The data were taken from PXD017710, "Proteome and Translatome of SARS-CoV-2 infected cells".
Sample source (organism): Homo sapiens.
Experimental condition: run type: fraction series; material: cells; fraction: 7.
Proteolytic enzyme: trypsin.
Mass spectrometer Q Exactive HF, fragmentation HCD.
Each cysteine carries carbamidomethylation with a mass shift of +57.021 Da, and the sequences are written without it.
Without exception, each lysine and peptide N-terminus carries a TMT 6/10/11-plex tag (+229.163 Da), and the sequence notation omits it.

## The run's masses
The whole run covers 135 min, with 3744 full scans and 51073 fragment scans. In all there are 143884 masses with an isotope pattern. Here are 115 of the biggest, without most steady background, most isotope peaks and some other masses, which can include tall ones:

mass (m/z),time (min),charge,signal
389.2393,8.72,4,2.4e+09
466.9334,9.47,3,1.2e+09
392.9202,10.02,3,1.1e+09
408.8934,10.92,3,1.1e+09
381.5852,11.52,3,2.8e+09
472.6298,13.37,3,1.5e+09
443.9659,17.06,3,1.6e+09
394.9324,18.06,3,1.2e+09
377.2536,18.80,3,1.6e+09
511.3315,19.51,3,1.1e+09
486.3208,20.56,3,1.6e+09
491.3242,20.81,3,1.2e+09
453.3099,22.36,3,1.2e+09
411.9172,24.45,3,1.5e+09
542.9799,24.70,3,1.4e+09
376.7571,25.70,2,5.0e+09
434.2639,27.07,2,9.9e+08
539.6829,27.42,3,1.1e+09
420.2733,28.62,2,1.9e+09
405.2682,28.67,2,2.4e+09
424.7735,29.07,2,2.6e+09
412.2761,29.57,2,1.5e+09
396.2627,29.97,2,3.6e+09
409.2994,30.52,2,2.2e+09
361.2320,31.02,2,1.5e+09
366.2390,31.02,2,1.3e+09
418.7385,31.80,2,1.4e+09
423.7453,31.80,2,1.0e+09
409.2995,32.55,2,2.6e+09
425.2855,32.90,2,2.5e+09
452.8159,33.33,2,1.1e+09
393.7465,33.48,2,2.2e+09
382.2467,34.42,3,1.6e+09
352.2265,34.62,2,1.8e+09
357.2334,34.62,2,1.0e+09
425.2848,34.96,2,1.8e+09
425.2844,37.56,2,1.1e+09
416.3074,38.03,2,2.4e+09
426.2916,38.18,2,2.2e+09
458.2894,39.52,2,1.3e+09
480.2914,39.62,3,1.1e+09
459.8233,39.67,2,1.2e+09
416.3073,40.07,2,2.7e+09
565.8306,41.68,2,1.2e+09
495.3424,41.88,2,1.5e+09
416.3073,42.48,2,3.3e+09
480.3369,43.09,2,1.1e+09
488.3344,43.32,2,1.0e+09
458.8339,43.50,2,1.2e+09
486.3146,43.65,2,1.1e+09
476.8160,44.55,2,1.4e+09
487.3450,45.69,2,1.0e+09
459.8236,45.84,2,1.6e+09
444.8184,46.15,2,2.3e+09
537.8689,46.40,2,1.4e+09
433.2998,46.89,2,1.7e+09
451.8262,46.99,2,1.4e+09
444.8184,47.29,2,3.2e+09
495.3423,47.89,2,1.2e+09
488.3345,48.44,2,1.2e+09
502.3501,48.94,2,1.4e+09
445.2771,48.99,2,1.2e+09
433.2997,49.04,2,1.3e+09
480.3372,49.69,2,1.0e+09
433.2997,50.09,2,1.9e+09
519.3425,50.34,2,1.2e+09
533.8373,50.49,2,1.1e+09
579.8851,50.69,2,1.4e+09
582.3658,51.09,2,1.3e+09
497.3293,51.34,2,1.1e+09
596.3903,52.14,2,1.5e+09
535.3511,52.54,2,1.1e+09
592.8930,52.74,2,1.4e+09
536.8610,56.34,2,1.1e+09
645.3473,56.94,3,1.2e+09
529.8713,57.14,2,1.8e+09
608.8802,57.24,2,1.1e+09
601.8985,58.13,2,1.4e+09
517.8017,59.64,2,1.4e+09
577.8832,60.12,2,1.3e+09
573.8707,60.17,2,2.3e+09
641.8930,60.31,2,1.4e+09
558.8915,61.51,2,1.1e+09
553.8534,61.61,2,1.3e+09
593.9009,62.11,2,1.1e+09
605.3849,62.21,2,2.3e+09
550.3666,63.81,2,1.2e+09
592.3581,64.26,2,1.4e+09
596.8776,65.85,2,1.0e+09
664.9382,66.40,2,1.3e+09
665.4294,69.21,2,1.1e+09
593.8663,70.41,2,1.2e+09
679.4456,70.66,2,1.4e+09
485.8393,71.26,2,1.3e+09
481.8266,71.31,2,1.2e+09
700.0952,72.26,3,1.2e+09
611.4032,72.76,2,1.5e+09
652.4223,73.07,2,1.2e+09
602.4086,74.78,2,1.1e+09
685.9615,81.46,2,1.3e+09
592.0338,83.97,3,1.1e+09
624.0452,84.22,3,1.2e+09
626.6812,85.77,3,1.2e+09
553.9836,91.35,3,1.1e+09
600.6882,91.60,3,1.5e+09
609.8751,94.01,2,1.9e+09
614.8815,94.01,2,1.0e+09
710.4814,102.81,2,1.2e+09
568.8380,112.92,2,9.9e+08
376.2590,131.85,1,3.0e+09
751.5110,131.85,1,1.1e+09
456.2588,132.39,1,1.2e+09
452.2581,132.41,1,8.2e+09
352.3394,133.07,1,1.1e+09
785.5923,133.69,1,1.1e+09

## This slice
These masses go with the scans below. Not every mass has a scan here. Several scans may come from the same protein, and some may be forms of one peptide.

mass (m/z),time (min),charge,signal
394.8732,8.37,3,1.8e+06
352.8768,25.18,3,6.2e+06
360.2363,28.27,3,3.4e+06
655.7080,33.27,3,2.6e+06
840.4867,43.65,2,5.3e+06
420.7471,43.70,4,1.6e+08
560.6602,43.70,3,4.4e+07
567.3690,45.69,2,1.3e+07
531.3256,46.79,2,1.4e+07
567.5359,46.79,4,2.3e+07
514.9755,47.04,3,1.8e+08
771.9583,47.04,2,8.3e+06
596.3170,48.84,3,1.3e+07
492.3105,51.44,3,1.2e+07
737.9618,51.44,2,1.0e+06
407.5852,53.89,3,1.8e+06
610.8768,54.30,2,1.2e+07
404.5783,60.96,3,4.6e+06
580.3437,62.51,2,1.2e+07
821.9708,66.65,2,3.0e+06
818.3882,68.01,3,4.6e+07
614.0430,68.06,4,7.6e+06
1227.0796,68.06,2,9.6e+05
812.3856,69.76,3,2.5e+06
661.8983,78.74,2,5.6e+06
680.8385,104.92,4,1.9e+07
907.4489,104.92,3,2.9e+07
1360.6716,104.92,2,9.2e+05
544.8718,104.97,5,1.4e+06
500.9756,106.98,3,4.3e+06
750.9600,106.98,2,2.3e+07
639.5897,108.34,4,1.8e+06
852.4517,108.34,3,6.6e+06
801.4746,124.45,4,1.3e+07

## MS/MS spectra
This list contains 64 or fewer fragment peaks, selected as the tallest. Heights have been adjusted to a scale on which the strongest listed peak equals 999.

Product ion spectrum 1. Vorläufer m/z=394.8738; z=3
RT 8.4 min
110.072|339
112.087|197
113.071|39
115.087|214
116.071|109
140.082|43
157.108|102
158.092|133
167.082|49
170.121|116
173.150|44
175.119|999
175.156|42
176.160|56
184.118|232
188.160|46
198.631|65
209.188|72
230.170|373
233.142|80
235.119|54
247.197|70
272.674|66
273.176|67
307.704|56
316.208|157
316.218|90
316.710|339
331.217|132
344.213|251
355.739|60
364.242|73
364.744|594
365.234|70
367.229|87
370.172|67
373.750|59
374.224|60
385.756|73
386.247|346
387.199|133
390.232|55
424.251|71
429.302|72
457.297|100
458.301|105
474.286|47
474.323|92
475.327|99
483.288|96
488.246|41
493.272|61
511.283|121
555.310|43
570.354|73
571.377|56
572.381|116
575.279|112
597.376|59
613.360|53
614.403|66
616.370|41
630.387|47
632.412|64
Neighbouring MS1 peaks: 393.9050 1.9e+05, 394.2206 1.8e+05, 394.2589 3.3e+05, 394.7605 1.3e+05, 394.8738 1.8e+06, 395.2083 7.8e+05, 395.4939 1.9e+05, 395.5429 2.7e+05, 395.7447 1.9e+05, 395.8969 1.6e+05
Proposed sequence: HGSPSTPDR
Chance of being right: 99%
Source protein: E3 ubiquitin-protein ligase MIB2 (MIB2, Q96AX9)
Peak annotations: y1 (175.119), y3 (387.199), y4 (488.246), y5 (575.279), b1 (367.229), b1 2+ (184.118), b2 (424.251), b3 (511.283), y1-H2O (157.108), y1-NH3 (158.092), y3-NH3 (370.172), b3-H2O (493.272), a3 (483.288), immonium H (110.072), immonium R-NH3 (112.087), whole tag (230.170)

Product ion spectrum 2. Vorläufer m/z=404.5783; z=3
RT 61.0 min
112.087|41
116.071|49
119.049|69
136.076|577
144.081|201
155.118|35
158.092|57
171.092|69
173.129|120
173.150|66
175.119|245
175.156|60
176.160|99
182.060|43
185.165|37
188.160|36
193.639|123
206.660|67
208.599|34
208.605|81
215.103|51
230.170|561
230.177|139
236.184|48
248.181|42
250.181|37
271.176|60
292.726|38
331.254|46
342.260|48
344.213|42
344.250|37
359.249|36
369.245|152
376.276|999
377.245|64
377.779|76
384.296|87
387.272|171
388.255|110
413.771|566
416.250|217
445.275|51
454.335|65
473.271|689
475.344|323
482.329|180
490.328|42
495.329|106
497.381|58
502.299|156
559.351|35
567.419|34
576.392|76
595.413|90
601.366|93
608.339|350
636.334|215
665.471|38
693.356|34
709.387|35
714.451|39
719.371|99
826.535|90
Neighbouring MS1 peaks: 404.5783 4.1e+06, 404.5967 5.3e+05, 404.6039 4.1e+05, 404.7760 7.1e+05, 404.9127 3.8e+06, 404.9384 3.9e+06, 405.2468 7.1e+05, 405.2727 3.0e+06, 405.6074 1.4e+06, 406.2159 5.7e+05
Proposed sequence: no confident match
Seems to contain ions of: RLIVDVIR, charge 3, m/z 404.94; its peaks: y1 (175.119), y3 (387.272), y4 (502.299), y5 (601.366), y6 (714.451), b5 (826.535)

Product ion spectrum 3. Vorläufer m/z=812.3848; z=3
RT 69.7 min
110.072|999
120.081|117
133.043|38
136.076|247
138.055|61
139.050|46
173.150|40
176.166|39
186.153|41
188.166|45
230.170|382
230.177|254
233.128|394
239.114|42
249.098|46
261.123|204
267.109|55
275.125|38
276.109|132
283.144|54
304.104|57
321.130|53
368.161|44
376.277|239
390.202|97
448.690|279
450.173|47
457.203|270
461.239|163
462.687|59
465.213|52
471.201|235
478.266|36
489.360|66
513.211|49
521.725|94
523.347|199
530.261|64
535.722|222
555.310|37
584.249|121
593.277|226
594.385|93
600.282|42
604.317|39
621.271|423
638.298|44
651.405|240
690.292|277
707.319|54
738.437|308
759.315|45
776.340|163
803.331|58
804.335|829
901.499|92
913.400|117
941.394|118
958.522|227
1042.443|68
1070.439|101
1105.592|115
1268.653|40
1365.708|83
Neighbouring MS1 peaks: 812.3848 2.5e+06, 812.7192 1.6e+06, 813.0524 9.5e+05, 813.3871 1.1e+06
Proposed sequence: CACS(-h2o)NHEPYFGYSGAFK
Chance of being right: 90%
Source protein: Serotransferrin (TF, Q29443, Bos taurus), a common contaminant
Peak annotations: y1 (376.277), y2 (523.347), y3 (594.385), y4 (651.405), y5 (738.437), y6 (901.499), y7 (958.522), y8 (1105.592), y9 (1268.653), y10 (1365.708), b1 (390.202), b2 (461.239), b3 (621.271), b4 (690.292), b5 (804.335), b6 (941.394), b6 2+ (471.201), b7 (1070.439), b7 2+ (535.722), b8 2+ (584.249), b6-NH3 2+ (462.687), b11-NH3 2+ (759.315), a3 (593.277), a5 (776.340), a6 (913.400), a7 (1042.443), int(PY-CO) (233.128), int(HE-CO) (239.114), int(HE-H2O) (249.098), int(PY) (261.123), int(HE) (267.109), int(S(-h2o)NH) (321.130), int(YFG) (368.161), int(S(-h2o)NHE) (450.173), int(PYFG) (465.213), immonium H (110.072), immonium F (120.081), immonium C(cam) (133.043), immonium Y (136.076), whole tag (230.170)

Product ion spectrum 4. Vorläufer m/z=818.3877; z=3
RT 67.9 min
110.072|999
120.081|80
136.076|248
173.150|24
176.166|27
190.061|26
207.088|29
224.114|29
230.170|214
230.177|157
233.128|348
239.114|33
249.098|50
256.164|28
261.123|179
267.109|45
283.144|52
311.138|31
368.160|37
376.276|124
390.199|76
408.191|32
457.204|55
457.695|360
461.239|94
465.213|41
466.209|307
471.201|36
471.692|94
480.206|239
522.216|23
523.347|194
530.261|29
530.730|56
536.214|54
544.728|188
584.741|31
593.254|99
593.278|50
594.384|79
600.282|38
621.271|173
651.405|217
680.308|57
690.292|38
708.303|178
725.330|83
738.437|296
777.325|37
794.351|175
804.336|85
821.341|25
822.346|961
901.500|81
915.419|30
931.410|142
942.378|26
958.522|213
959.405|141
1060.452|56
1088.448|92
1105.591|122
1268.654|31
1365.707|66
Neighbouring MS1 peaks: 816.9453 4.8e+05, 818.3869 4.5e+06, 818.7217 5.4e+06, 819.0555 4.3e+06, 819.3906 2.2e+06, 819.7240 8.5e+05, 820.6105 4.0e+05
Against scan 3, this peptide measures about 18.01 Da heavier. The peaks in common include that scan's y3, y4, y5, y6, y7, y8, y9 and y10. Moved by the same mass, divided by the ion's charge: scan 3's b4 to 708.303, b5 to 822.346, b6 to 959.405, b6 2+ to 480.206, b7 to 1088.448.
Proposed sequence: CACSNHEPYFGYSGAFK
Chance of being right: 99%
Source protein: Serotransferrin (TF, Q29443, Bos taurus), a common contaminant
Peak annotations: y1 (376.276), y2 (523.347), y3 (594.384), y4 (651.405), y5 (738.437), y6 (901.500), y7 (958.522), y8 (1105.591), y9 (1268.654), y10 (1365.707), b1 (390.199), b2 (461.239), b3 (621.271), b4 (708.303), b5 (822.346), b6 (959.405), b6 2+ (480.206), b7 (1088.448), b7 2+ (544.728), b8 2+ (593.254), b4-H2O (690.292), b5-H2O (804.336), b6-NH3 (942.378), b6-H2O 2+ (471.201), b6-NH3 2+ (471.692), b7-NH3 2+ (536.214), b8-NH3 2+ (584.741), a3 (593.278), a4 (680.308), a5 (794.351), a6 (931.410), a7 (1060.452), int(PY-CO) (233.128), int(HE-CO) (239.114), int(HE-H2O) (249.098), int(PY) (261.123), int(HE) (267.109), int(YF-CO) (283.144), int(YF) (311.138), int(YFG) (368.160), int(PYF) (408.191), int(PYFG) (465.213), immonium H (110.072), immonium F (120.081), immonium Y (136.076), whole tag (230.170)

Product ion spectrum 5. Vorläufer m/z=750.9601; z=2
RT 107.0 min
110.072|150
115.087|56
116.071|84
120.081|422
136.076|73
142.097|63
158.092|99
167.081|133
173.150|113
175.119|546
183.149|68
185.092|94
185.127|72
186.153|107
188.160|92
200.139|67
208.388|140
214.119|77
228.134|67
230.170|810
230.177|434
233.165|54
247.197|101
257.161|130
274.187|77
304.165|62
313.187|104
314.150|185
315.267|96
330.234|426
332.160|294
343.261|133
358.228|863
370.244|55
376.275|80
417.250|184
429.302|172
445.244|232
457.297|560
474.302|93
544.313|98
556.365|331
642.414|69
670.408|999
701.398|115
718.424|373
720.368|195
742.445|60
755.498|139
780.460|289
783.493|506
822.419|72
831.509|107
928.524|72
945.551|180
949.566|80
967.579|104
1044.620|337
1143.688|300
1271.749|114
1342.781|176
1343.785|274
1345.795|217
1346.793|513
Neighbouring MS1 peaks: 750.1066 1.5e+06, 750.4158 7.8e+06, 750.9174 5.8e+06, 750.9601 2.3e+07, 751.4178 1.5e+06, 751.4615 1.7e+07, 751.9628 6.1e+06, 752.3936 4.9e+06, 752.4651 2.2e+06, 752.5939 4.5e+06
Proposed sequence: QVVNIPSFIVR
Chance of being right: 99%
Source protein: Small ribosomal subunit protein uS4 (RPS9, P46781)
Peak annotations: y1 (175.119), y2 (274.187), y6 (718.424), y7 (831.509), y8 (945.551), y9 (1044.620), y10 (1143.688), b1 (358.228), b2 (457.297), b3 (556.365), b4 (670.408), b5 (783.493), b7 (967.579), y1-NH3 (158.092), y2-NH3 (257.161), y3-NH3 (370.244), y6-NH3 (701.398), y8-NH3 (928.524), b7-H2O (949.566), a1 (330.234), a2 (429.302), a4 (642.414), a5 (755.498), precursor-NH3 2+ (742.445), int(PS-H2O) (167.081), int(PS) (185.092), int(NI-CO) (200.139), int(VN) (214.119), int(NI) (228.134), int(VVN) (313.187), int(PSF-H2O) (314.150), int(PSF) (332.160), int(IPSF) (445.244), int(PSFIV) (544.313), immonium F (120.081), whole tag (230.170)

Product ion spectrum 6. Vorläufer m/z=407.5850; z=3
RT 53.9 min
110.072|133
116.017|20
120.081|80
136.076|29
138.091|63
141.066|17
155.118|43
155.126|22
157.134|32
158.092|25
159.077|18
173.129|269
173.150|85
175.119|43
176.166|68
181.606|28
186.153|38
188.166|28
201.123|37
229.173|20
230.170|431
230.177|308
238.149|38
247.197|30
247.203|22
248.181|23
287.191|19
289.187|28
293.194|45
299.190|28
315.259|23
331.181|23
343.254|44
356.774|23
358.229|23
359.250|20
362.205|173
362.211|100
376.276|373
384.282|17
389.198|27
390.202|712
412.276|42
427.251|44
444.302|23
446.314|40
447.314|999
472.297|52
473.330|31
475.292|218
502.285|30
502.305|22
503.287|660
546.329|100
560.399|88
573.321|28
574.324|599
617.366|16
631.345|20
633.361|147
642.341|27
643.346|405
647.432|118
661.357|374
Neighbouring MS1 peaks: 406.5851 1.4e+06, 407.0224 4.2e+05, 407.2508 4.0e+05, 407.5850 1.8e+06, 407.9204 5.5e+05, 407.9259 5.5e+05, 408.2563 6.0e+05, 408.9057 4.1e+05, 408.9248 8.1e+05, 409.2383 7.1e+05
Proposed sequence: CLASIAK
Chance of being right: 99%
Source protein: Serotransferrin (TF, Q29443, Bos taurus), a common contaminant
Peak annotations: y1 (376.276), y2 (447.314), y3 (560.399), y4 (647.432), b1 (390.202), b2 (503.287), b3 (574.324), b4 (661.357), y1-NH3 (359.250), b4-H2O (643.346), a1 (362.205), a2 (475.292), a3 (546.329), a4 (633.361), int(AS-H2O) (141.066), int(AS) (159.077), int(SI-CO) (173.129), int(SI) (201.123), whole tag (230.170)

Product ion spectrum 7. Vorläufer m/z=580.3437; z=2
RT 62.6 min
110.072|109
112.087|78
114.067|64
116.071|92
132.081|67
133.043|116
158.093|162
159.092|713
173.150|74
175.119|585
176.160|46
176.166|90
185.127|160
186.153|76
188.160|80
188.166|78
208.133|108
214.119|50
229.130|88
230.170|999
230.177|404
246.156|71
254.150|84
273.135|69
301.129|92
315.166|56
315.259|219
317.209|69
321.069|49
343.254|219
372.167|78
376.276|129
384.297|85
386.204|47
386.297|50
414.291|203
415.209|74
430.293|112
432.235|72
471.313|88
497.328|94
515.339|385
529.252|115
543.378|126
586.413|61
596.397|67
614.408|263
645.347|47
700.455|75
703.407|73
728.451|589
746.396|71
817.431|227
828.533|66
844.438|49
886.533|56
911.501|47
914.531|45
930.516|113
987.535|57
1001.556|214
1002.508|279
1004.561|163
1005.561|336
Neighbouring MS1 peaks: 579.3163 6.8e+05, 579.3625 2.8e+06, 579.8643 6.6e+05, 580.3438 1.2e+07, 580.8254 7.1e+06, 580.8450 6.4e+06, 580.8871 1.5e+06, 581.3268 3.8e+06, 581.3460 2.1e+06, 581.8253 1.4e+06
Proposed sequence: LATVNWAR
Chance of being right: 99%
Source protein: Zinc finger protein-like 1 (ZFPL1, O95159)
Peak annotations: y1 (175.119), y2 (246.156), y3 (432.235), y5 (645.347), y6 (746.396), y7 (817.431), b1 (343.254), b2 (414.291), b3 (515.339), b4 (614.408), b5 (728.451), b6 (914.531), y1-NH3 (158.093), y2-NH3 (229.130), y3-NH3 (415.209), y4-NH3 (529.252), b3-H2O (497.328), b4-H2O (596.397), a1 (315.259), a2 (386.297), a4 (586.413), a5 (700.455), a6 (886.533), int(VN) (214.119), int(NW-CO) (273.135), int(NW) (301.129), int(TVN) (315.166), int(NWA) (372.167), int(ATVN) (386.204), immonium R-NH3 (112.087), immonium W (159.092), whole tag (230.170)

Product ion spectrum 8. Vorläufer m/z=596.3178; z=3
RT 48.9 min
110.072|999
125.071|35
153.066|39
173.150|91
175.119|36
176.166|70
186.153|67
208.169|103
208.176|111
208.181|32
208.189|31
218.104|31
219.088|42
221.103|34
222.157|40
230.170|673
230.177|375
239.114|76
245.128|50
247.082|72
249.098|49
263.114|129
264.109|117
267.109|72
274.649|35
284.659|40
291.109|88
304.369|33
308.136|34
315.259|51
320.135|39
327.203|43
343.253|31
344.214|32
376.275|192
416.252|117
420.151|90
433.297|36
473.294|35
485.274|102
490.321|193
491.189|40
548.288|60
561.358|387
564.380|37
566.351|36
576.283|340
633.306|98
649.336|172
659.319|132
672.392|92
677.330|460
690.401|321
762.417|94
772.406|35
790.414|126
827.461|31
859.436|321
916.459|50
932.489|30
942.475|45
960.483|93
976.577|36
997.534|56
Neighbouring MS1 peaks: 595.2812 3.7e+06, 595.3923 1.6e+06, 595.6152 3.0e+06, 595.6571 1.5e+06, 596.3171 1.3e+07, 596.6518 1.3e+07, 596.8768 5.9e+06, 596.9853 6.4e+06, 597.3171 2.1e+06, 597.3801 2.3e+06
Proposed sequence: WCTIS(-h2o)THEANK
Chance of being right: 80%
Alternative assignments: WCTIST(-h2o)HEANK (prob. 10%)
Positional isomers that this scan does not fully resolve.
Source protein: Serotransferrin (TF, Q29443, Bos taurus), a common contaminant
Peak annotations, assuming the first: y1 (376.275), y2 (490.321), y3 (561.358), y4 (690.401), y5 (827.461), y7 (997.534), b1 (416.252), b2 (576.283), b3 (677.330), b4 (790.414), b5 (859.436), b6 (960.483), y2-NH3 (473.294), y4-H2O (672.392), b3-H2O (659.319), b4-H2O (772.406), b6-H2O (942.475), a2 (548.288), a3 (649.336), a4 (762.417), a6 (932.489), int(TH-H2O) (221.103), int(TH) (239.114), int(HE-H2O) (249.098), int(HE) (267.109), int(S(-h2o)TH) (308.136), immonium H (110.072), whole tag (230.170)

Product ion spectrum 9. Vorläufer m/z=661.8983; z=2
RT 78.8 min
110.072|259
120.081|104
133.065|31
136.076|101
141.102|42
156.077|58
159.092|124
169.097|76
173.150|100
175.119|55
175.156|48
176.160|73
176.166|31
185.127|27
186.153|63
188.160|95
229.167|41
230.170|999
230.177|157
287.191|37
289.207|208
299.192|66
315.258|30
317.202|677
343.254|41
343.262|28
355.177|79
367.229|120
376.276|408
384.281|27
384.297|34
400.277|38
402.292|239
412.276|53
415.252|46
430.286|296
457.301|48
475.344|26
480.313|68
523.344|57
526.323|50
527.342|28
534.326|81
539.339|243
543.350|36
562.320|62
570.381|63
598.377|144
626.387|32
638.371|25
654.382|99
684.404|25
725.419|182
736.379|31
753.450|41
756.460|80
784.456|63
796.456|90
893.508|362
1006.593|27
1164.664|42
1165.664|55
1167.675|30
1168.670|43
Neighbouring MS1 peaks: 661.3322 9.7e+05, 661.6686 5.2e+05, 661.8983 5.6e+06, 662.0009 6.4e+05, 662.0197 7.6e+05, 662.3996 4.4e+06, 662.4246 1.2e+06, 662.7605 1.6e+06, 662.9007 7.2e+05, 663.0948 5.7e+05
Proposed sequence: SLPAWYK
Chance of being right: 99%
Source protein: Non-lysosomal glucosylceramidase (GBA2, Q9HCG7)
Peak annotations: y1 (376.276), y2 (539.339), y3 (725.419), y4 (796.456), y5 (893.508), y6 (1006.593), b1 (317.202), b2 (430.286), b3 (527.342), b4 (598.377), b5 (784.456), b2-H2O (412.276), a1 (289.207), a2 (402.292), a4 (570.381), a5 (756.460), int(PA-CO) (141.102), int(PA) (169.097), int(PAW) (355.177), immonium Y (136.076), immonium W (159.092), whole tag (230.170)

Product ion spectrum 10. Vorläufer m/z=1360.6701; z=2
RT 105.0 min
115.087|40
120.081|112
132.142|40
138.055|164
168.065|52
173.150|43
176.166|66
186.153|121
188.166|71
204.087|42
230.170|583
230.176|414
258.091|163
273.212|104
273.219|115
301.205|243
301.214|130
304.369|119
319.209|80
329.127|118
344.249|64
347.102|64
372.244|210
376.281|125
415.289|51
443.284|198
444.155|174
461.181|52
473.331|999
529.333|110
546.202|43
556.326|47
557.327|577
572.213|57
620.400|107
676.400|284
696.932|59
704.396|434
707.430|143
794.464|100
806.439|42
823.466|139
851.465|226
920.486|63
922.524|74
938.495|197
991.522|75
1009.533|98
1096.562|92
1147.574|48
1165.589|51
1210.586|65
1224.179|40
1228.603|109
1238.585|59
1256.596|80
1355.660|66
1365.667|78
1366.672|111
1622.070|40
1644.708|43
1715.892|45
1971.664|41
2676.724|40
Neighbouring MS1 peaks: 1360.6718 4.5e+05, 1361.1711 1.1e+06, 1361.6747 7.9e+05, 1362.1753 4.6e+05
Proposed sequence: AAANFFSASCVPCADQSSFPK
Chance of being right: 99%
Source protein: Serotransferrin (TF, Q29443, Bos taurus), a common contaminant
Peak annotations: y1 (376.281), y2 (473.331), y3 (620.400), y4 (707.430), y5 (794.464), y6 (922.524), y10 (1365.667), b1 (301.205), b2 (372.244), b3 (443.284), b4 (557.327), b5 (704.396), b6 (851.465), b7 (938.495), b8 (1009.533), b9 (1096.562), b10 (1256.596), b11 (1355.660), b7-H2O (920.486), b8-H2O (991.522), b10-H2O (1238.585), a1 (273.212), a2 (344.249), a3 (415.289), a4 (529.333), a5 (676.400), a6 (823.466), a10 (1228.603), int(PC) (258.091), int(PCA) (329.127), int(CAD) (347.102), int(PCAD) (444.155), int(PCADQ) (572.213), immonium F (120.081), whole tag (230.170), y10 13C (1366.672)

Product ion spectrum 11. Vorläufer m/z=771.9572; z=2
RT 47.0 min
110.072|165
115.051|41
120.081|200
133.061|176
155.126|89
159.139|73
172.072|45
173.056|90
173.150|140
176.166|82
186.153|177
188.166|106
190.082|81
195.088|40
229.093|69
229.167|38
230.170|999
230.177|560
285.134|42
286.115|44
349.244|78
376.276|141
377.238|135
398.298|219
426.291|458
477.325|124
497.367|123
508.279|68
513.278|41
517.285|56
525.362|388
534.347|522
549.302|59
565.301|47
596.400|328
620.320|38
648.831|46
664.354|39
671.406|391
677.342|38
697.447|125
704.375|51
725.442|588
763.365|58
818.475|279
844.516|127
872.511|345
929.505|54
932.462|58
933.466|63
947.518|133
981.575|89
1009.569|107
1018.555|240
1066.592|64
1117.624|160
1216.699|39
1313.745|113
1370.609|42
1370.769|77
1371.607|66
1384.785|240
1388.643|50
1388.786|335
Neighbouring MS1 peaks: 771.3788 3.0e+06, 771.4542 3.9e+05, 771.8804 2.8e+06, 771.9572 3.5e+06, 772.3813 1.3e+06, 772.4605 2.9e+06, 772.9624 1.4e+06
Proposed sequence: PVVAEFHGTK
Chance of being right: 99%
Source protein: Serotransferrin (TF, Q29443, Bos taurus), a common contaminant
Peak annotations: y1 (376.276), y2 (477.325), y3 (534.347), y4 (671.406), y5 (818.475), y6 (947.518), y7 (1018.555), y8 (1117.624), y9 (1216.699), b2 (426.291), b3 (525.362), b4 (596.400), b5 (725.442), b6 (872.511), b7 (1009.569), b8 (1066.592), y6-H2O (929.505), a2 (398.298), a3 (497.367), a5 (697.447), a6 (844.516), a7 (981.575), int(HG) (195.088), int(FH) (285.134), immonium H (110.072), immonium F (120.081), whole tag (230.170)

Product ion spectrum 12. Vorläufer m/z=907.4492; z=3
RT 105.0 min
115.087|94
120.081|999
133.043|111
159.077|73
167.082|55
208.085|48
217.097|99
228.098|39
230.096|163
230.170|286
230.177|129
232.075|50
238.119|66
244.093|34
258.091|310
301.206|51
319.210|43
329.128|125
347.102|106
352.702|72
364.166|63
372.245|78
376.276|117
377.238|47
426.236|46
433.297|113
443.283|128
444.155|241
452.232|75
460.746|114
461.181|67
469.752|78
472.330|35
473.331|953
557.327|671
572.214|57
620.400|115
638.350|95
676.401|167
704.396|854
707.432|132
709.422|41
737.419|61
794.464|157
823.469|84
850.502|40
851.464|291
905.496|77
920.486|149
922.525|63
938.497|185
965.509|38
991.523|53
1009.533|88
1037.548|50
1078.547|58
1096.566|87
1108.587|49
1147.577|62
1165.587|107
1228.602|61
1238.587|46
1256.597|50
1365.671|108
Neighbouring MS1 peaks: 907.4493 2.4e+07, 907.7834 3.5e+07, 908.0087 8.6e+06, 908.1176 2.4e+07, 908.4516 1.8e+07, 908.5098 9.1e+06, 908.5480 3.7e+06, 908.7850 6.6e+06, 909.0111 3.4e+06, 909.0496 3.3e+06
The same neutral mass as scan 10, at another charge and at about the same time. The peaks in common include scan 10's b10, y1, y2, y3, y4, y5, y6 and y10.
Proposed sequence: AAANFFSASCVPCADQSSFPK
Chance of being right: 99%
Source protein: Serotransferrin (TF, Q29443, Bos taurus), a common contaminant
Peak annotations: y1 (376.276), y2 (473.331), y3 (620.400), y4 (707.432), y5 (794.464), y6 (922.525), y7 (1037.548), y8 (1108.587), y10 (1365.671), b1 (301.206), b2 (372.245), b3 (443.283), b4 (557.327), b5 (704.396), b6 (851.464), b7 (938.497), b8 (1009.533), b9 (1096.566), b10 (1256.597), y6-NH3 (905.496), b7-H2O (920.486), b8-H2O (991.523), b9-H2O (1078.547), b10-H2O (1238.587), a5 (676.401), a6 (823.469), a10 (1228.602), int(SA) (159.077), int(PC-CO) (230.096), int(CA) (232.075), int(DQ) (244.093), int(PC) (258.091), int(PCA) (329.128), int(CAD) (347.102), int(PCAD) (444.155), int(PCADQ) (572.214), immonium F (120.081), immonium C(cam) (133.043), whole tag (230.170)

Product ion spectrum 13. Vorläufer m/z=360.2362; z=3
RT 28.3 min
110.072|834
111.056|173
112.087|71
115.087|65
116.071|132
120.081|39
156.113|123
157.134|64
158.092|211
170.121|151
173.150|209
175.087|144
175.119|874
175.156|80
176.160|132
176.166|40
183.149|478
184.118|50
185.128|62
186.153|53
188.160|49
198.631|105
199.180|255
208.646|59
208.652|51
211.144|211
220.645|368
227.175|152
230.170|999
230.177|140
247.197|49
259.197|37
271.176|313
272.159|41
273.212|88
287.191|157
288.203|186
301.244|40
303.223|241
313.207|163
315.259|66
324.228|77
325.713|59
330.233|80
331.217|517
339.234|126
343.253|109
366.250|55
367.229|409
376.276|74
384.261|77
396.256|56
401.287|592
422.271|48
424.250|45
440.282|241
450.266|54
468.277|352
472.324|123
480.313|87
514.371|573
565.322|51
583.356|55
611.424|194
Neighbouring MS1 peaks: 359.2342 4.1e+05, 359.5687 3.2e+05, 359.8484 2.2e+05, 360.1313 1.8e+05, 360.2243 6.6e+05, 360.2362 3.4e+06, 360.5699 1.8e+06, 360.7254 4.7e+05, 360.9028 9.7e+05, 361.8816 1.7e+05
Proposed sequence: THPLLLR
Chance of being right: 50%
Alternative assignments: THPLLIR (prob. 50%)
These differ only by I and L, which have the same mass.
Source protein: DmX-like protein 1 (DMXL1, Q9Y485) (or a close relative)
Peak annotations, assuming the first: y1 (175.119), y2 (288.203), y3 (401.287), y4 (514.371), y5 (611.424), b1 (331.217), b2 (468.277), b5 2+ (396.256), y1-NH3 (158.092), y2-NH3 (271.176), y3-NH3 (384.261), b2-H2O (450.266), a1 (303.223), a2 (440.282), int(PL-CO) (183.149), int(LL-CO) (199.180), int(PL) (211.144), int(LL) (227.175), int(PLL) (324.228), immonium H (110.072), immonium R-NH3 (112.087), whole tag (230.170)

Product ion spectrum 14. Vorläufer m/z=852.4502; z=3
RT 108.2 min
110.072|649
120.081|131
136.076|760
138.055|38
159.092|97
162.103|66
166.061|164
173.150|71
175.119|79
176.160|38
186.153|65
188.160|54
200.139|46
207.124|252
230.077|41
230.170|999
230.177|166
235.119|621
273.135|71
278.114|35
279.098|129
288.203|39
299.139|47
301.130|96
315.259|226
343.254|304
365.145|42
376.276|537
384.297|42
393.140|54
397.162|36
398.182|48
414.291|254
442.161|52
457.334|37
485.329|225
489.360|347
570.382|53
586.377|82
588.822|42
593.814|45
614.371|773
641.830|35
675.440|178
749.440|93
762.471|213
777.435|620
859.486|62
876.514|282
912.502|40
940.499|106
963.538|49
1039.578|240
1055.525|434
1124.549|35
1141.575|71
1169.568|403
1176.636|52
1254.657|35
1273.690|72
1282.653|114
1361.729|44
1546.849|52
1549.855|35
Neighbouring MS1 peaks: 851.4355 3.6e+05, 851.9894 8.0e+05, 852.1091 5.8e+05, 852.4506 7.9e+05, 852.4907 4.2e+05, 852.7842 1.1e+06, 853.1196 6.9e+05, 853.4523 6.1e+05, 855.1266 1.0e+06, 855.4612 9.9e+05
Proposed sequence: IAAEYYDNLPHYNSWIK
Chance of being right: 99%
Source protein: Sphingolipid delta(4)-desaturase DES1 (DEGS1, O15121)
Peak annotations: y1 (376.276), y2 (489.360), y3 (675.440), y4 (762.471), y5 (876.514), y6 (1039.578), y7 (1176.636), y7 2+ (588.822), y8 (1273.690), b1 (343.254), b2 (414.291), b3 (485.329), b4 (614.371), b5 (777.435), b6 (940.499), b7 (1055.525), b8 (1169.568), b9 (1282.653), y5-NH3 (859.486), a1 (315.259), a3 (457.334), a4 (586.377), a5 (749.440), a6 (912.502), a8 (1141.575), a9 (1254.657), int(PH-CO) (207.124), int(DN) (230.077), int(PH) (235.119), int(HY-CO) (273.135), int(YN) (278.114), int(YD) (279.098), int(HY) (301.130), int(YNS) (365.145), int(YDN) (393.140), int(PHY) (398.182), int(YYD) (442.161), immonium H (110.072), immonium Y (136.076), immonium W (159.092), whole tag (230.170)

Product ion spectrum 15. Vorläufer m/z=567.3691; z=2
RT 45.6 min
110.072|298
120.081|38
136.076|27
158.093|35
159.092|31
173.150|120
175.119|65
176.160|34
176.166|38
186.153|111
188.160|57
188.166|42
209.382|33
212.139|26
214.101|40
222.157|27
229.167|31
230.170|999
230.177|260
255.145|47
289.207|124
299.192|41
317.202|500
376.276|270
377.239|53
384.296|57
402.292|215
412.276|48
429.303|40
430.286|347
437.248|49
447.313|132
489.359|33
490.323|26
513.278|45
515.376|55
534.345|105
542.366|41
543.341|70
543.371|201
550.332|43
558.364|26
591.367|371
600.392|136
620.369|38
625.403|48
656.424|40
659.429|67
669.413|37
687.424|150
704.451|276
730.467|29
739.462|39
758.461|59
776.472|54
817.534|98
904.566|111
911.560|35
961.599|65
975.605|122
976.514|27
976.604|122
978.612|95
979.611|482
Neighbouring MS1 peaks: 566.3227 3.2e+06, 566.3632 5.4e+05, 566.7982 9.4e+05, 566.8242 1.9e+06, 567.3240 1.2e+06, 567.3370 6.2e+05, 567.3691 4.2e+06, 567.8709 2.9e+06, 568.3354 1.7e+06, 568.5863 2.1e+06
Proposed sequence: SIIGSAK
Chance of being right: 70%
Peak annotations: y1 (376.276), y2 (447.313), y3 (534.345), y4 (591.367), y5 (704.451), y6 (817.534), b1 (317.202), b2 (430.286), b3 (543.371), b4 (600.392), b5 (687.424), b6 (758.461), y2-H2O (429.303), b2-H2O (412.276), b5-H2O (669.413), a1 (289.207), a2 (402.292), a3 (515.376), a5 (659.429), a6 (730.467), precursor-H2O 2+ (558.364), whole tag (230.170)

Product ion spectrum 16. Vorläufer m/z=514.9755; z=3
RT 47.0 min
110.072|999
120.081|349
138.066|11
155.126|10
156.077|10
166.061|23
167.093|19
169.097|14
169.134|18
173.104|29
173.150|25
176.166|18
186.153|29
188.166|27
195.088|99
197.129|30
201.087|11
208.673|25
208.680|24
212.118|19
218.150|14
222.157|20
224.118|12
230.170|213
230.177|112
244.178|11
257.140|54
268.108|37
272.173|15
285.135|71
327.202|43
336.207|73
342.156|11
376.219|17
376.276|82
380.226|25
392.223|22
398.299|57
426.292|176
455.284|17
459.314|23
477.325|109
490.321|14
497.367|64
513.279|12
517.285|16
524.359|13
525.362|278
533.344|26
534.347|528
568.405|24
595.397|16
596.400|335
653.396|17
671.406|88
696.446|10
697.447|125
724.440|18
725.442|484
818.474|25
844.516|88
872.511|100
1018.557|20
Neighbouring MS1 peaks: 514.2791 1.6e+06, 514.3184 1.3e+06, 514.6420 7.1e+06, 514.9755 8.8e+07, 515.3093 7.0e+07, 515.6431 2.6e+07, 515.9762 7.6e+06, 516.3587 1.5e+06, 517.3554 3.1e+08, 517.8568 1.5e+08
The same neutral mass as scan 11, at another charge and at about the same time. The peaks in common include scan 11's b5, b6, y1, y2, y3, y4, y5 and y7.
Proposed sequence: PVVAEFHGTK
Chance of being right: 99%
Source protein: Serotransferrin (TF, Q29443, Bos taurus), a common contaminant
Peak annotations: y1 (376.276), y2 (477.325), y3 (534.347), y4 (671.406), y4 2+ (336.207), y5 (818.474), y7 (1018.557), b2 (426.292), b3 (525.362), b4 (596.400), b5 (725.442), b6 (872.511), y2-H2O (459.314), y4-H2O (653.396), y4-H2O 2+ (327.202), a2 (398.299), a3 (497.367), a4 (568.405), a5 (697.447), a6 (844.516), int(HG-CO) (167.093), int(HG) (195.088), int(AE) (201.087), int(FH-CO) (257.140), int(FH) (285.135), int(FHG) (342.156), immonium H (110.072), immonium F (120.081), whole tag (230.170)

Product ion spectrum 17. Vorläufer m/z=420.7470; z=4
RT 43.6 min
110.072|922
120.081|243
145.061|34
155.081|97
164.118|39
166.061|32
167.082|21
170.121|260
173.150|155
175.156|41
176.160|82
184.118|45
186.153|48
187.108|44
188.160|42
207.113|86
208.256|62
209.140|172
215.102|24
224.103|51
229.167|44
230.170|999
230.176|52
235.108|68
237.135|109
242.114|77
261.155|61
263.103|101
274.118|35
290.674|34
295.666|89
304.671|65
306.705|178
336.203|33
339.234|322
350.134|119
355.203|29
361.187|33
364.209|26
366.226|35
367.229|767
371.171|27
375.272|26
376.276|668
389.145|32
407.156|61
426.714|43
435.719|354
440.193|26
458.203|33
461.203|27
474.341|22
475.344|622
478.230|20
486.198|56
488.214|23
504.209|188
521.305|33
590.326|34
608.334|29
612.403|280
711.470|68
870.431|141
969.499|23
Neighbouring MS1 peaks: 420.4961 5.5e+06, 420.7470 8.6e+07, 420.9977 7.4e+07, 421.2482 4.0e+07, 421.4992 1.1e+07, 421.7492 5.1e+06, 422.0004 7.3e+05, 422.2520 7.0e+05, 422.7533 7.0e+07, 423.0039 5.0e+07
Proposed sequence: HPGSFDVVHVK
Chance of being right: 99%
Source protein: Small ribosomal subunit protein eS4, X isoform (RPS4X, P62701) (or a close relative)
Peak annotations: y1 (376.276), y2 (475.344), y3 (612.403), y3 2+ (306.705), y4 (711.470), y8 4+ (290.674), b1 (367.229), b1 2+ (184.118), b3 (521.305), b3 2+ (261.155), b4 (608.334), b4 2+ (304.671), b6 (870.431), b6 2+ (435.719), b7 (969.499), b4-H2O (590.326), b4-H2O 2+ (295.666), b6-H2O 2+ (426.714), a1 (339.234), int(GS) (145.061), int(PG) (155.081), int(DV-CO) (187.108), int(SF-CO) (207.113), int(VH-CO) (209.140), int(DV) (215.102), int(PGS-H2O) (224.103), int(SF) (235.108), int(VH) (237.135), int(PGS) (242.114), int(FD) (263.103), int(VVH) (336.203), int(SFD) (350.134), int(GSFD) (407.156), int(PGSFD) (504.209), immonium H (110.072), immonium F (120.081), whole tag (230.170)

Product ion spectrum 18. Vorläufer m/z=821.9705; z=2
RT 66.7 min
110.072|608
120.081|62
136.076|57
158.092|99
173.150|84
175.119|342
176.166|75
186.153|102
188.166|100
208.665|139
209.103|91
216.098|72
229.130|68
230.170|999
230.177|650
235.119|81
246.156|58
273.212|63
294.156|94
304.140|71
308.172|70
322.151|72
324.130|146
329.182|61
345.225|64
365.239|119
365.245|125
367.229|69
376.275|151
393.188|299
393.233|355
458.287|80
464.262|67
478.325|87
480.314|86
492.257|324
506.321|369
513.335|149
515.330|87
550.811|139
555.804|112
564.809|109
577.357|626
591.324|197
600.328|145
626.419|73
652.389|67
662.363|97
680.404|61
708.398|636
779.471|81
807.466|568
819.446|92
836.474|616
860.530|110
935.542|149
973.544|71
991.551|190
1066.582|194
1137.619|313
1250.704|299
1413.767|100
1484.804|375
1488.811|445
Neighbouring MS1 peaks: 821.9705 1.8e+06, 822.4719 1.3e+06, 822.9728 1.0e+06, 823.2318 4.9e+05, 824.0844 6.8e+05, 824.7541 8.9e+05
Proposed sequence: YLAMVPSHAVVAR
Chance of being right: 99%
Source protein: Serotransferrin (TF, Q29443, Bos taurus), a common contaminant
Peak annotations: y1 (175.119), y2 (246.156), y3 (345.225), y5 (515.330), y6 (652.389), y8 (836.474), y9 (935.542), y10 (1066.582), y11 (1137.619), y12 (1250.704), b1 (393.233), b2 (506.321), b3 (577.357), b4 (708.398), b5 (807.466), b7 (991.551), b8 2+ (564.809), b9 2+ (600.328), y1-NH3 (158.092), y2-NH3 (229.130), y8-NH3 (819.446), b7-H2O (973.544), b8-H2O 2+ (555.804), b9-H2O 2+ (591.324), a1 (365.239), a2 (478.325), a4 (680.404), a5 (779.471), int(HA) (209.103), int(PSH-H2O) (304.140), int(HAV) (308.172), int(PSH) (322.151), int(PSHA) (393.188), int(PSHAV) (492.257), immonium H (110.072), immonium Y (136.076), whole tag (230.170)

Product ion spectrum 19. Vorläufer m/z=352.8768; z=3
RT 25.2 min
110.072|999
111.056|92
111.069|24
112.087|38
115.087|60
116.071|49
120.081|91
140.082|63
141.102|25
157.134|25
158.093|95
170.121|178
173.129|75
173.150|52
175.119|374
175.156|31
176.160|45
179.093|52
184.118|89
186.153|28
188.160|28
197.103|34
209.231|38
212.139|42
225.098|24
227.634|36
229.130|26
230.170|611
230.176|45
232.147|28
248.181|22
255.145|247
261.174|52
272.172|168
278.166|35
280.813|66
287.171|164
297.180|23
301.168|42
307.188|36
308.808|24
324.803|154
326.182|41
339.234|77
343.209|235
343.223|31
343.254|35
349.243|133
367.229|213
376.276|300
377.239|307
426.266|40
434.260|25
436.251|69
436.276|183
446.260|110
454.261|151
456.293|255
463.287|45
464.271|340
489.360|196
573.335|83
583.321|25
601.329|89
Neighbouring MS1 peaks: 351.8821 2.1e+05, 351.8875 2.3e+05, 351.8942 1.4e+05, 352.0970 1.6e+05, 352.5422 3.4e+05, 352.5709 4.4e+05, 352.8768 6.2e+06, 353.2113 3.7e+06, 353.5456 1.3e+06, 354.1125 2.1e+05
Proposed sequence: FSHLAPR
Chance of being right: 99%
Source protein: Histone acetyltransferase KAT2A (KAT2A, Q92830)
Peak annotations: y1 (175.119), y2 (272.172), y3 (343.209), y4 (456.293), y5 2+ (297.180), b1 (377.239), b2 (464.271), b3 (601.329), b3 2+ (301.168), y1-NH3 (158.093), y2-NH3 (255.145), y3-NH3 (326.182), b2-H2O (446.260), b3-H2O (583.321), a1 (349.243), a2 (436.276), a3 (573.335), int(SH-CO) (197.103), int(SH) (225.098), immonium H (110.072), immonium R-NH3 (112.087), immonium F (120.081), whole tag (230.170)

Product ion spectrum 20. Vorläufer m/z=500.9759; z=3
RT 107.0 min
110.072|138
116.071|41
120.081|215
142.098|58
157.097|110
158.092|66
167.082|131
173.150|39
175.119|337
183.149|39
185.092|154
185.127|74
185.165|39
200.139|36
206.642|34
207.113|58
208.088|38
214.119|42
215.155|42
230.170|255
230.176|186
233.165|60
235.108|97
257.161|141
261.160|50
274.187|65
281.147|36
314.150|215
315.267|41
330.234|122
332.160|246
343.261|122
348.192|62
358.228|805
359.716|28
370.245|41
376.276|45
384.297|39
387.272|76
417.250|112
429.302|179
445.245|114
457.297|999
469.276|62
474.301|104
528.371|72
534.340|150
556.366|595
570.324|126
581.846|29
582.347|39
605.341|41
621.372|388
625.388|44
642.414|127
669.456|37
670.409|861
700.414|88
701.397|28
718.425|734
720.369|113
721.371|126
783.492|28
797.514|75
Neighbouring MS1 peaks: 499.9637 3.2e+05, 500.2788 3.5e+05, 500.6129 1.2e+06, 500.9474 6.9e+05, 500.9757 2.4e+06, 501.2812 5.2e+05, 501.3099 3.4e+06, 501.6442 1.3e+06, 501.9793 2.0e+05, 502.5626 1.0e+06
Same neutral mass as scan 5, in a different charge state and at about the same time. Recurring here: that scan's b1, b2, b3, b4, b5, y1, y2 and y6.
Proposed sequence: QVVNIPSFIVR
Chance of being right: 99%
Source protein: Small ribosomal subunit protein uS4 (RPS9, P46781)
Peak annotations: y1 (175.119), y2 (274.187), y3 (387.272), y4 (534.340), y5 (621.372), y6 (718.425), y6 2+ (359.716), b1 (358.228), b2 (457.297), b3 (556.366), b4 (670.409), b5 (783.492), y1-NH3 (158.092), y2-NH3 (257.161), y3-NH3 (370.245), y6-H2O (700.414), y6-NH3 (701.397), a1 (330.234), a2 (429.302), a3 (528.371), a4 (642.414), int(PS-CO) (157.097), int(PS-H2O) (167.082), int(PS) (185.092), int(SF-CO) (207.113), int(VN) (214.119), int(FI-CO) (233.165), int(SF) (235.108), int(FI) (261.160), int(PSF-H2O) (314.150), int(PSF) (332.160), int(SFI) (348.192), int(IPSF) (445.245), immonium F (120.081), whole tag (230.170)

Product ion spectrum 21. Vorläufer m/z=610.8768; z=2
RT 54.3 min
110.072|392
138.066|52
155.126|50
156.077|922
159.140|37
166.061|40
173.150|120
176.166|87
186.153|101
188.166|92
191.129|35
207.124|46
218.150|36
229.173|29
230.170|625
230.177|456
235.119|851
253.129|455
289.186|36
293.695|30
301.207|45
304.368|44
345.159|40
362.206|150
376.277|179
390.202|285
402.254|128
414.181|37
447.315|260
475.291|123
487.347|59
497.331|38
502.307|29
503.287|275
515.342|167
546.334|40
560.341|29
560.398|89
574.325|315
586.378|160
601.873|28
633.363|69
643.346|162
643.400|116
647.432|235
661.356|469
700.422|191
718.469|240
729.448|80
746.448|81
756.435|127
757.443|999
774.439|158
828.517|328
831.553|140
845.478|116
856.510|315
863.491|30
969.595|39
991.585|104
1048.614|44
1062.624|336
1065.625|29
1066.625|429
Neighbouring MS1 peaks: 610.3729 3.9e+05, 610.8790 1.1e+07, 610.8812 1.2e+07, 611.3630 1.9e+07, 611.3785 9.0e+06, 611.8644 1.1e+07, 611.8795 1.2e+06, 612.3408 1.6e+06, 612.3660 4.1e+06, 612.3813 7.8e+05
The same neutral mass as scan 6, at another charge and at about the same time. Shared peaks include scan 6's b1, b2, b3, b4, y1, y2, y3 and y4.
Proposed sequence: CLASIAK
Chance of being right: 99%
Source protein: Serotransferrin (TF, Q29443, Bos taurus), a common contaminant
Peak annotations: y1 (376.277), y2 (447.315), y3 (560.398), y4 (647.432), y5 (718.469), y6 (831.553), b1 (390.202), b2 (503.287), b3 (574.325), b4 (661.356), b5 (774.439), b6 (845.478), b4-H2O (643.346), b5-H2O (756.435), a1 (362.206), a2 (475.291), a3 (546.334), a4 (633.363), a5 (746.448), precursor-H2O 2+ (601.873), whole tag (230.170)

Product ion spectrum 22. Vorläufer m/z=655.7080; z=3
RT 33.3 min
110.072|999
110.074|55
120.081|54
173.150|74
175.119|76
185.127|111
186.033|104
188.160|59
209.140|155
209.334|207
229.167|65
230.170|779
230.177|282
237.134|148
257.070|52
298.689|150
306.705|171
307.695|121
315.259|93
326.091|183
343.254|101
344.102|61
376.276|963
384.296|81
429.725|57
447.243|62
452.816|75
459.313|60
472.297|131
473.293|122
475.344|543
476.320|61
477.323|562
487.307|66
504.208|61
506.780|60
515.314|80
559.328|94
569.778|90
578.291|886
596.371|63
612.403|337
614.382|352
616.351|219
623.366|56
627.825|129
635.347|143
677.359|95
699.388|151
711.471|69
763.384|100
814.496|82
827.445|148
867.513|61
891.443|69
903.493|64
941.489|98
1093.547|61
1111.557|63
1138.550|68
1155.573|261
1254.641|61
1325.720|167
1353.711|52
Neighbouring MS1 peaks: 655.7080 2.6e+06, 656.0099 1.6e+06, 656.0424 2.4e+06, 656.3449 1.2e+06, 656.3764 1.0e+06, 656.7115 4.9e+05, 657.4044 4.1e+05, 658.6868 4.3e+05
Compared with scan 17, this peptide measures about 285.14 Da heavier. Shared peaks include scan 17's y1, y2, y3, y3 2+ and y4. Shifted by that mass, divided by the ion's charge: that scan's b4 2+ to 447.243 (b6 2+ here), b6 to 1155.573 (b8 here), b6 2+ to 578.291 (b8 2+ here), b7 to 1254.641 (b9 here).
Proposed sequence: ERHPGSFDVVHVK
Chance of being right: 99%
Source protein: Small ribosomal subunit protein eS4, X isoform (RPS4X, P62701) (or a close relative)
Peak annotations: y1 (376.276), y2 (475.344), y3 (612.403), y3 2+ (306.705), y4 (711.471), b2 (515.314), b6 2+ (447.243), b8 (1155.573), b8 2+ (578.291), b9 (1254.641), b9 2+ (627.825), b10 (1353.711), b10 2+ (677.359), b3-NH3 (635.347), b8-NH3 (1138.550), b8-NH3 2+ (569.778), a10 (1325.720), int(VH-CO) (209.140), int(VH) (237.134), int(PGSFD) (504.208), immonium H (110.072), immonium F (120.081), whole tag (230.170)
Probably mixed in: LESGM(ox)QNM(ox)SIHTK, charge 3, m/z 656.01; its peaks: b2 (472.297), y2 (477.323), b3 (559.328), y3 (614.382), b4 (616.351), b5 (763.384), y5 (814.496), b6 (891.443)

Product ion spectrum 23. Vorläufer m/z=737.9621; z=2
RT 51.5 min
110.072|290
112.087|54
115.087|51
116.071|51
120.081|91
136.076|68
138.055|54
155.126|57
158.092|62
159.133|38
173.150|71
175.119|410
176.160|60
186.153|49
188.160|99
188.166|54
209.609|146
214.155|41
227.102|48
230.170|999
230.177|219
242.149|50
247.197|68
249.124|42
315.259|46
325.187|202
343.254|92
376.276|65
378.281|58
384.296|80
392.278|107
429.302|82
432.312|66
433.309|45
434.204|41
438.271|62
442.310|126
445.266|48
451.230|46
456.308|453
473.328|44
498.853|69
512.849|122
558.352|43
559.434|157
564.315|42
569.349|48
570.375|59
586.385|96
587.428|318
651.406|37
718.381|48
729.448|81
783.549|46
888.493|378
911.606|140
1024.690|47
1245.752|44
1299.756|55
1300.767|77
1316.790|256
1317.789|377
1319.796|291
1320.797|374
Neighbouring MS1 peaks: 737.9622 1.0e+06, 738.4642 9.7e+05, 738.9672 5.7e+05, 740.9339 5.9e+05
Proposed sequence: KPVQIFER
Chance of being right: 98%
Source protein: Deoxyguanosine kinase, mitochondrial (DGUOK, Q16854)
Peak annotations: y1 (175.119), y3 (451.230), y4 (564.315), y7 (888.493), b1 (587.428), b3 (783.549), b4 (911.606), b4 2+ (456.308), b5 (1024.690), b5 2+ (512.849), b6 2+ (586.385), y1-NH3 (158.092), y3-NH3 (434.204), a1 (559.434), precursor-NH3 2+ (729.448), int(PVQ) (325.187), int(PVQI) (438.271), immonium R-NH3 (112.087), immonium F (120.081), whole tag (230.170)

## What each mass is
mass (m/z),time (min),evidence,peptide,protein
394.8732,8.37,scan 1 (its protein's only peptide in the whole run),HGSPSTPDR,MIB2 (rests on one peptide)
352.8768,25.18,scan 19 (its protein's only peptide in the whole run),FSHLAPR,KAT2A (rests on one peptide)
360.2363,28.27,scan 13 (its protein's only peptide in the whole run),THPLLLR (I or L uncertain),DMXL1 (or a close relative) (rests on one peptide)
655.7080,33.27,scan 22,ERHPGSFDVVHVK,RPS4X (or a close relative)
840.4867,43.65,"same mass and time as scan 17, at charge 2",HPGSFDVVHVK,RPS4X (or a close relative)
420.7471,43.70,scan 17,HPGSFDVVHVK,RPS4X (or a close relative)
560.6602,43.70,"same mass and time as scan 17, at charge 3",HPGSFDVVHVK,RPS4X (or a close relative)
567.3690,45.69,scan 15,SIIGSAK (uncertain),-
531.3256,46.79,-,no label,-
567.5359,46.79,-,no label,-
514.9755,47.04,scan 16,PVVAEFHGTK,"TF of Bos taurus, a contaminant"
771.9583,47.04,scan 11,PVVAEFHGTK,"TF of Bos taurus, a contaminant"
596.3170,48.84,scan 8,WCTIS(-h2o)THEANK (site uncertain),"TF of Bos taurus, a contaminant"
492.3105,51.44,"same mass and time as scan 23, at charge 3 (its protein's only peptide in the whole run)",KPVQIFER,DGUOK (rests on one peptide)
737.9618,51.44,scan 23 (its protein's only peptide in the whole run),KPVQIFER,DGUOK (rests on one peptide)
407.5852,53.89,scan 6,CLASIAK,"TF of Bos taurus, a contaminant"
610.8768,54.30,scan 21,CLASIAK,"TF of Bos taurus, a contaminant"
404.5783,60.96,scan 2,no label,-
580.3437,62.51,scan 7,LATVNWAR,ZFPL1
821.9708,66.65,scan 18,YLAMVPSHAVVAR,"TF of Bos taurus, a contaminant"
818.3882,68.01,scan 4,CACSNHEPYFGYSGAFK,"TF of Bos taurus, a contaminant"
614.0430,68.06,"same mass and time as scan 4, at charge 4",CACSNHEPYFGYSGAFK,"TF of Bos taurus, a contaminant"
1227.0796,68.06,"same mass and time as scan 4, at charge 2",CACSNHEPYFGYSGAFK,"TF of Bos taurus, a contaminant"
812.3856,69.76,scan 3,CACS(-h2o)NHEPYFGYSGAFK,"TF of Bos taurus, a contaminant"
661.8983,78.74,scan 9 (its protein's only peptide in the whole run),SLPAWYK,GBA2 (rests on one peptide)
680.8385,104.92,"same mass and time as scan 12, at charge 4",AAANFFSASCVPCADQSSFPK,"TF of Bos taurus, a contaminant"
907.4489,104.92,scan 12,AAANFFSASCVPCADQSSFPK,"TF of Bos taurus, a contaminant"
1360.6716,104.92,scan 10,AAANFFSASCVPCADQSSFPK,"TF of Bos taurus, a contaminant"
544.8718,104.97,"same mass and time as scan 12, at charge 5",AAANFFSASCVPCADQSSFPK,"TF of Bos taurus, a contaminant"
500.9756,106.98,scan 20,QVVNIPSFIVR,RPS9
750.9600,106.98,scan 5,QVVNIPSFIVR,RPS9
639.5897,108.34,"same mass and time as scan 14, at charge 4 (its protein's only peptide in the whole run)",IAAEYYDNLPHYNSWIK,DEGS1 (rests on one peptide)
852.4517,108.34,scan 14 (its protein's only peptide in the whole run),IAAEYYDNLPHYNSWIK,DEGS1 (rests on one peptide)
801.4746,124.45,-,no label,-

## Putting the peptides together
- Scans 3, 4, 6, 8, 10, 11, 12, 16, 18 and 21: 6 peptides of Serotransferrin (TF, Q29443, Bos taurus), a common contaminant. These scans cover residues 27-37, 97-106, 167-187, 200-216, 265-277 and 663-669 of its 704 residues.
- Scans 17 and 22: 2 peptides of Small ribosomal subunit protein eS4, X isoform (RPS4X, P62701). These scans cover residues 199-211 of its 263 residues. Each could also come from a close relative.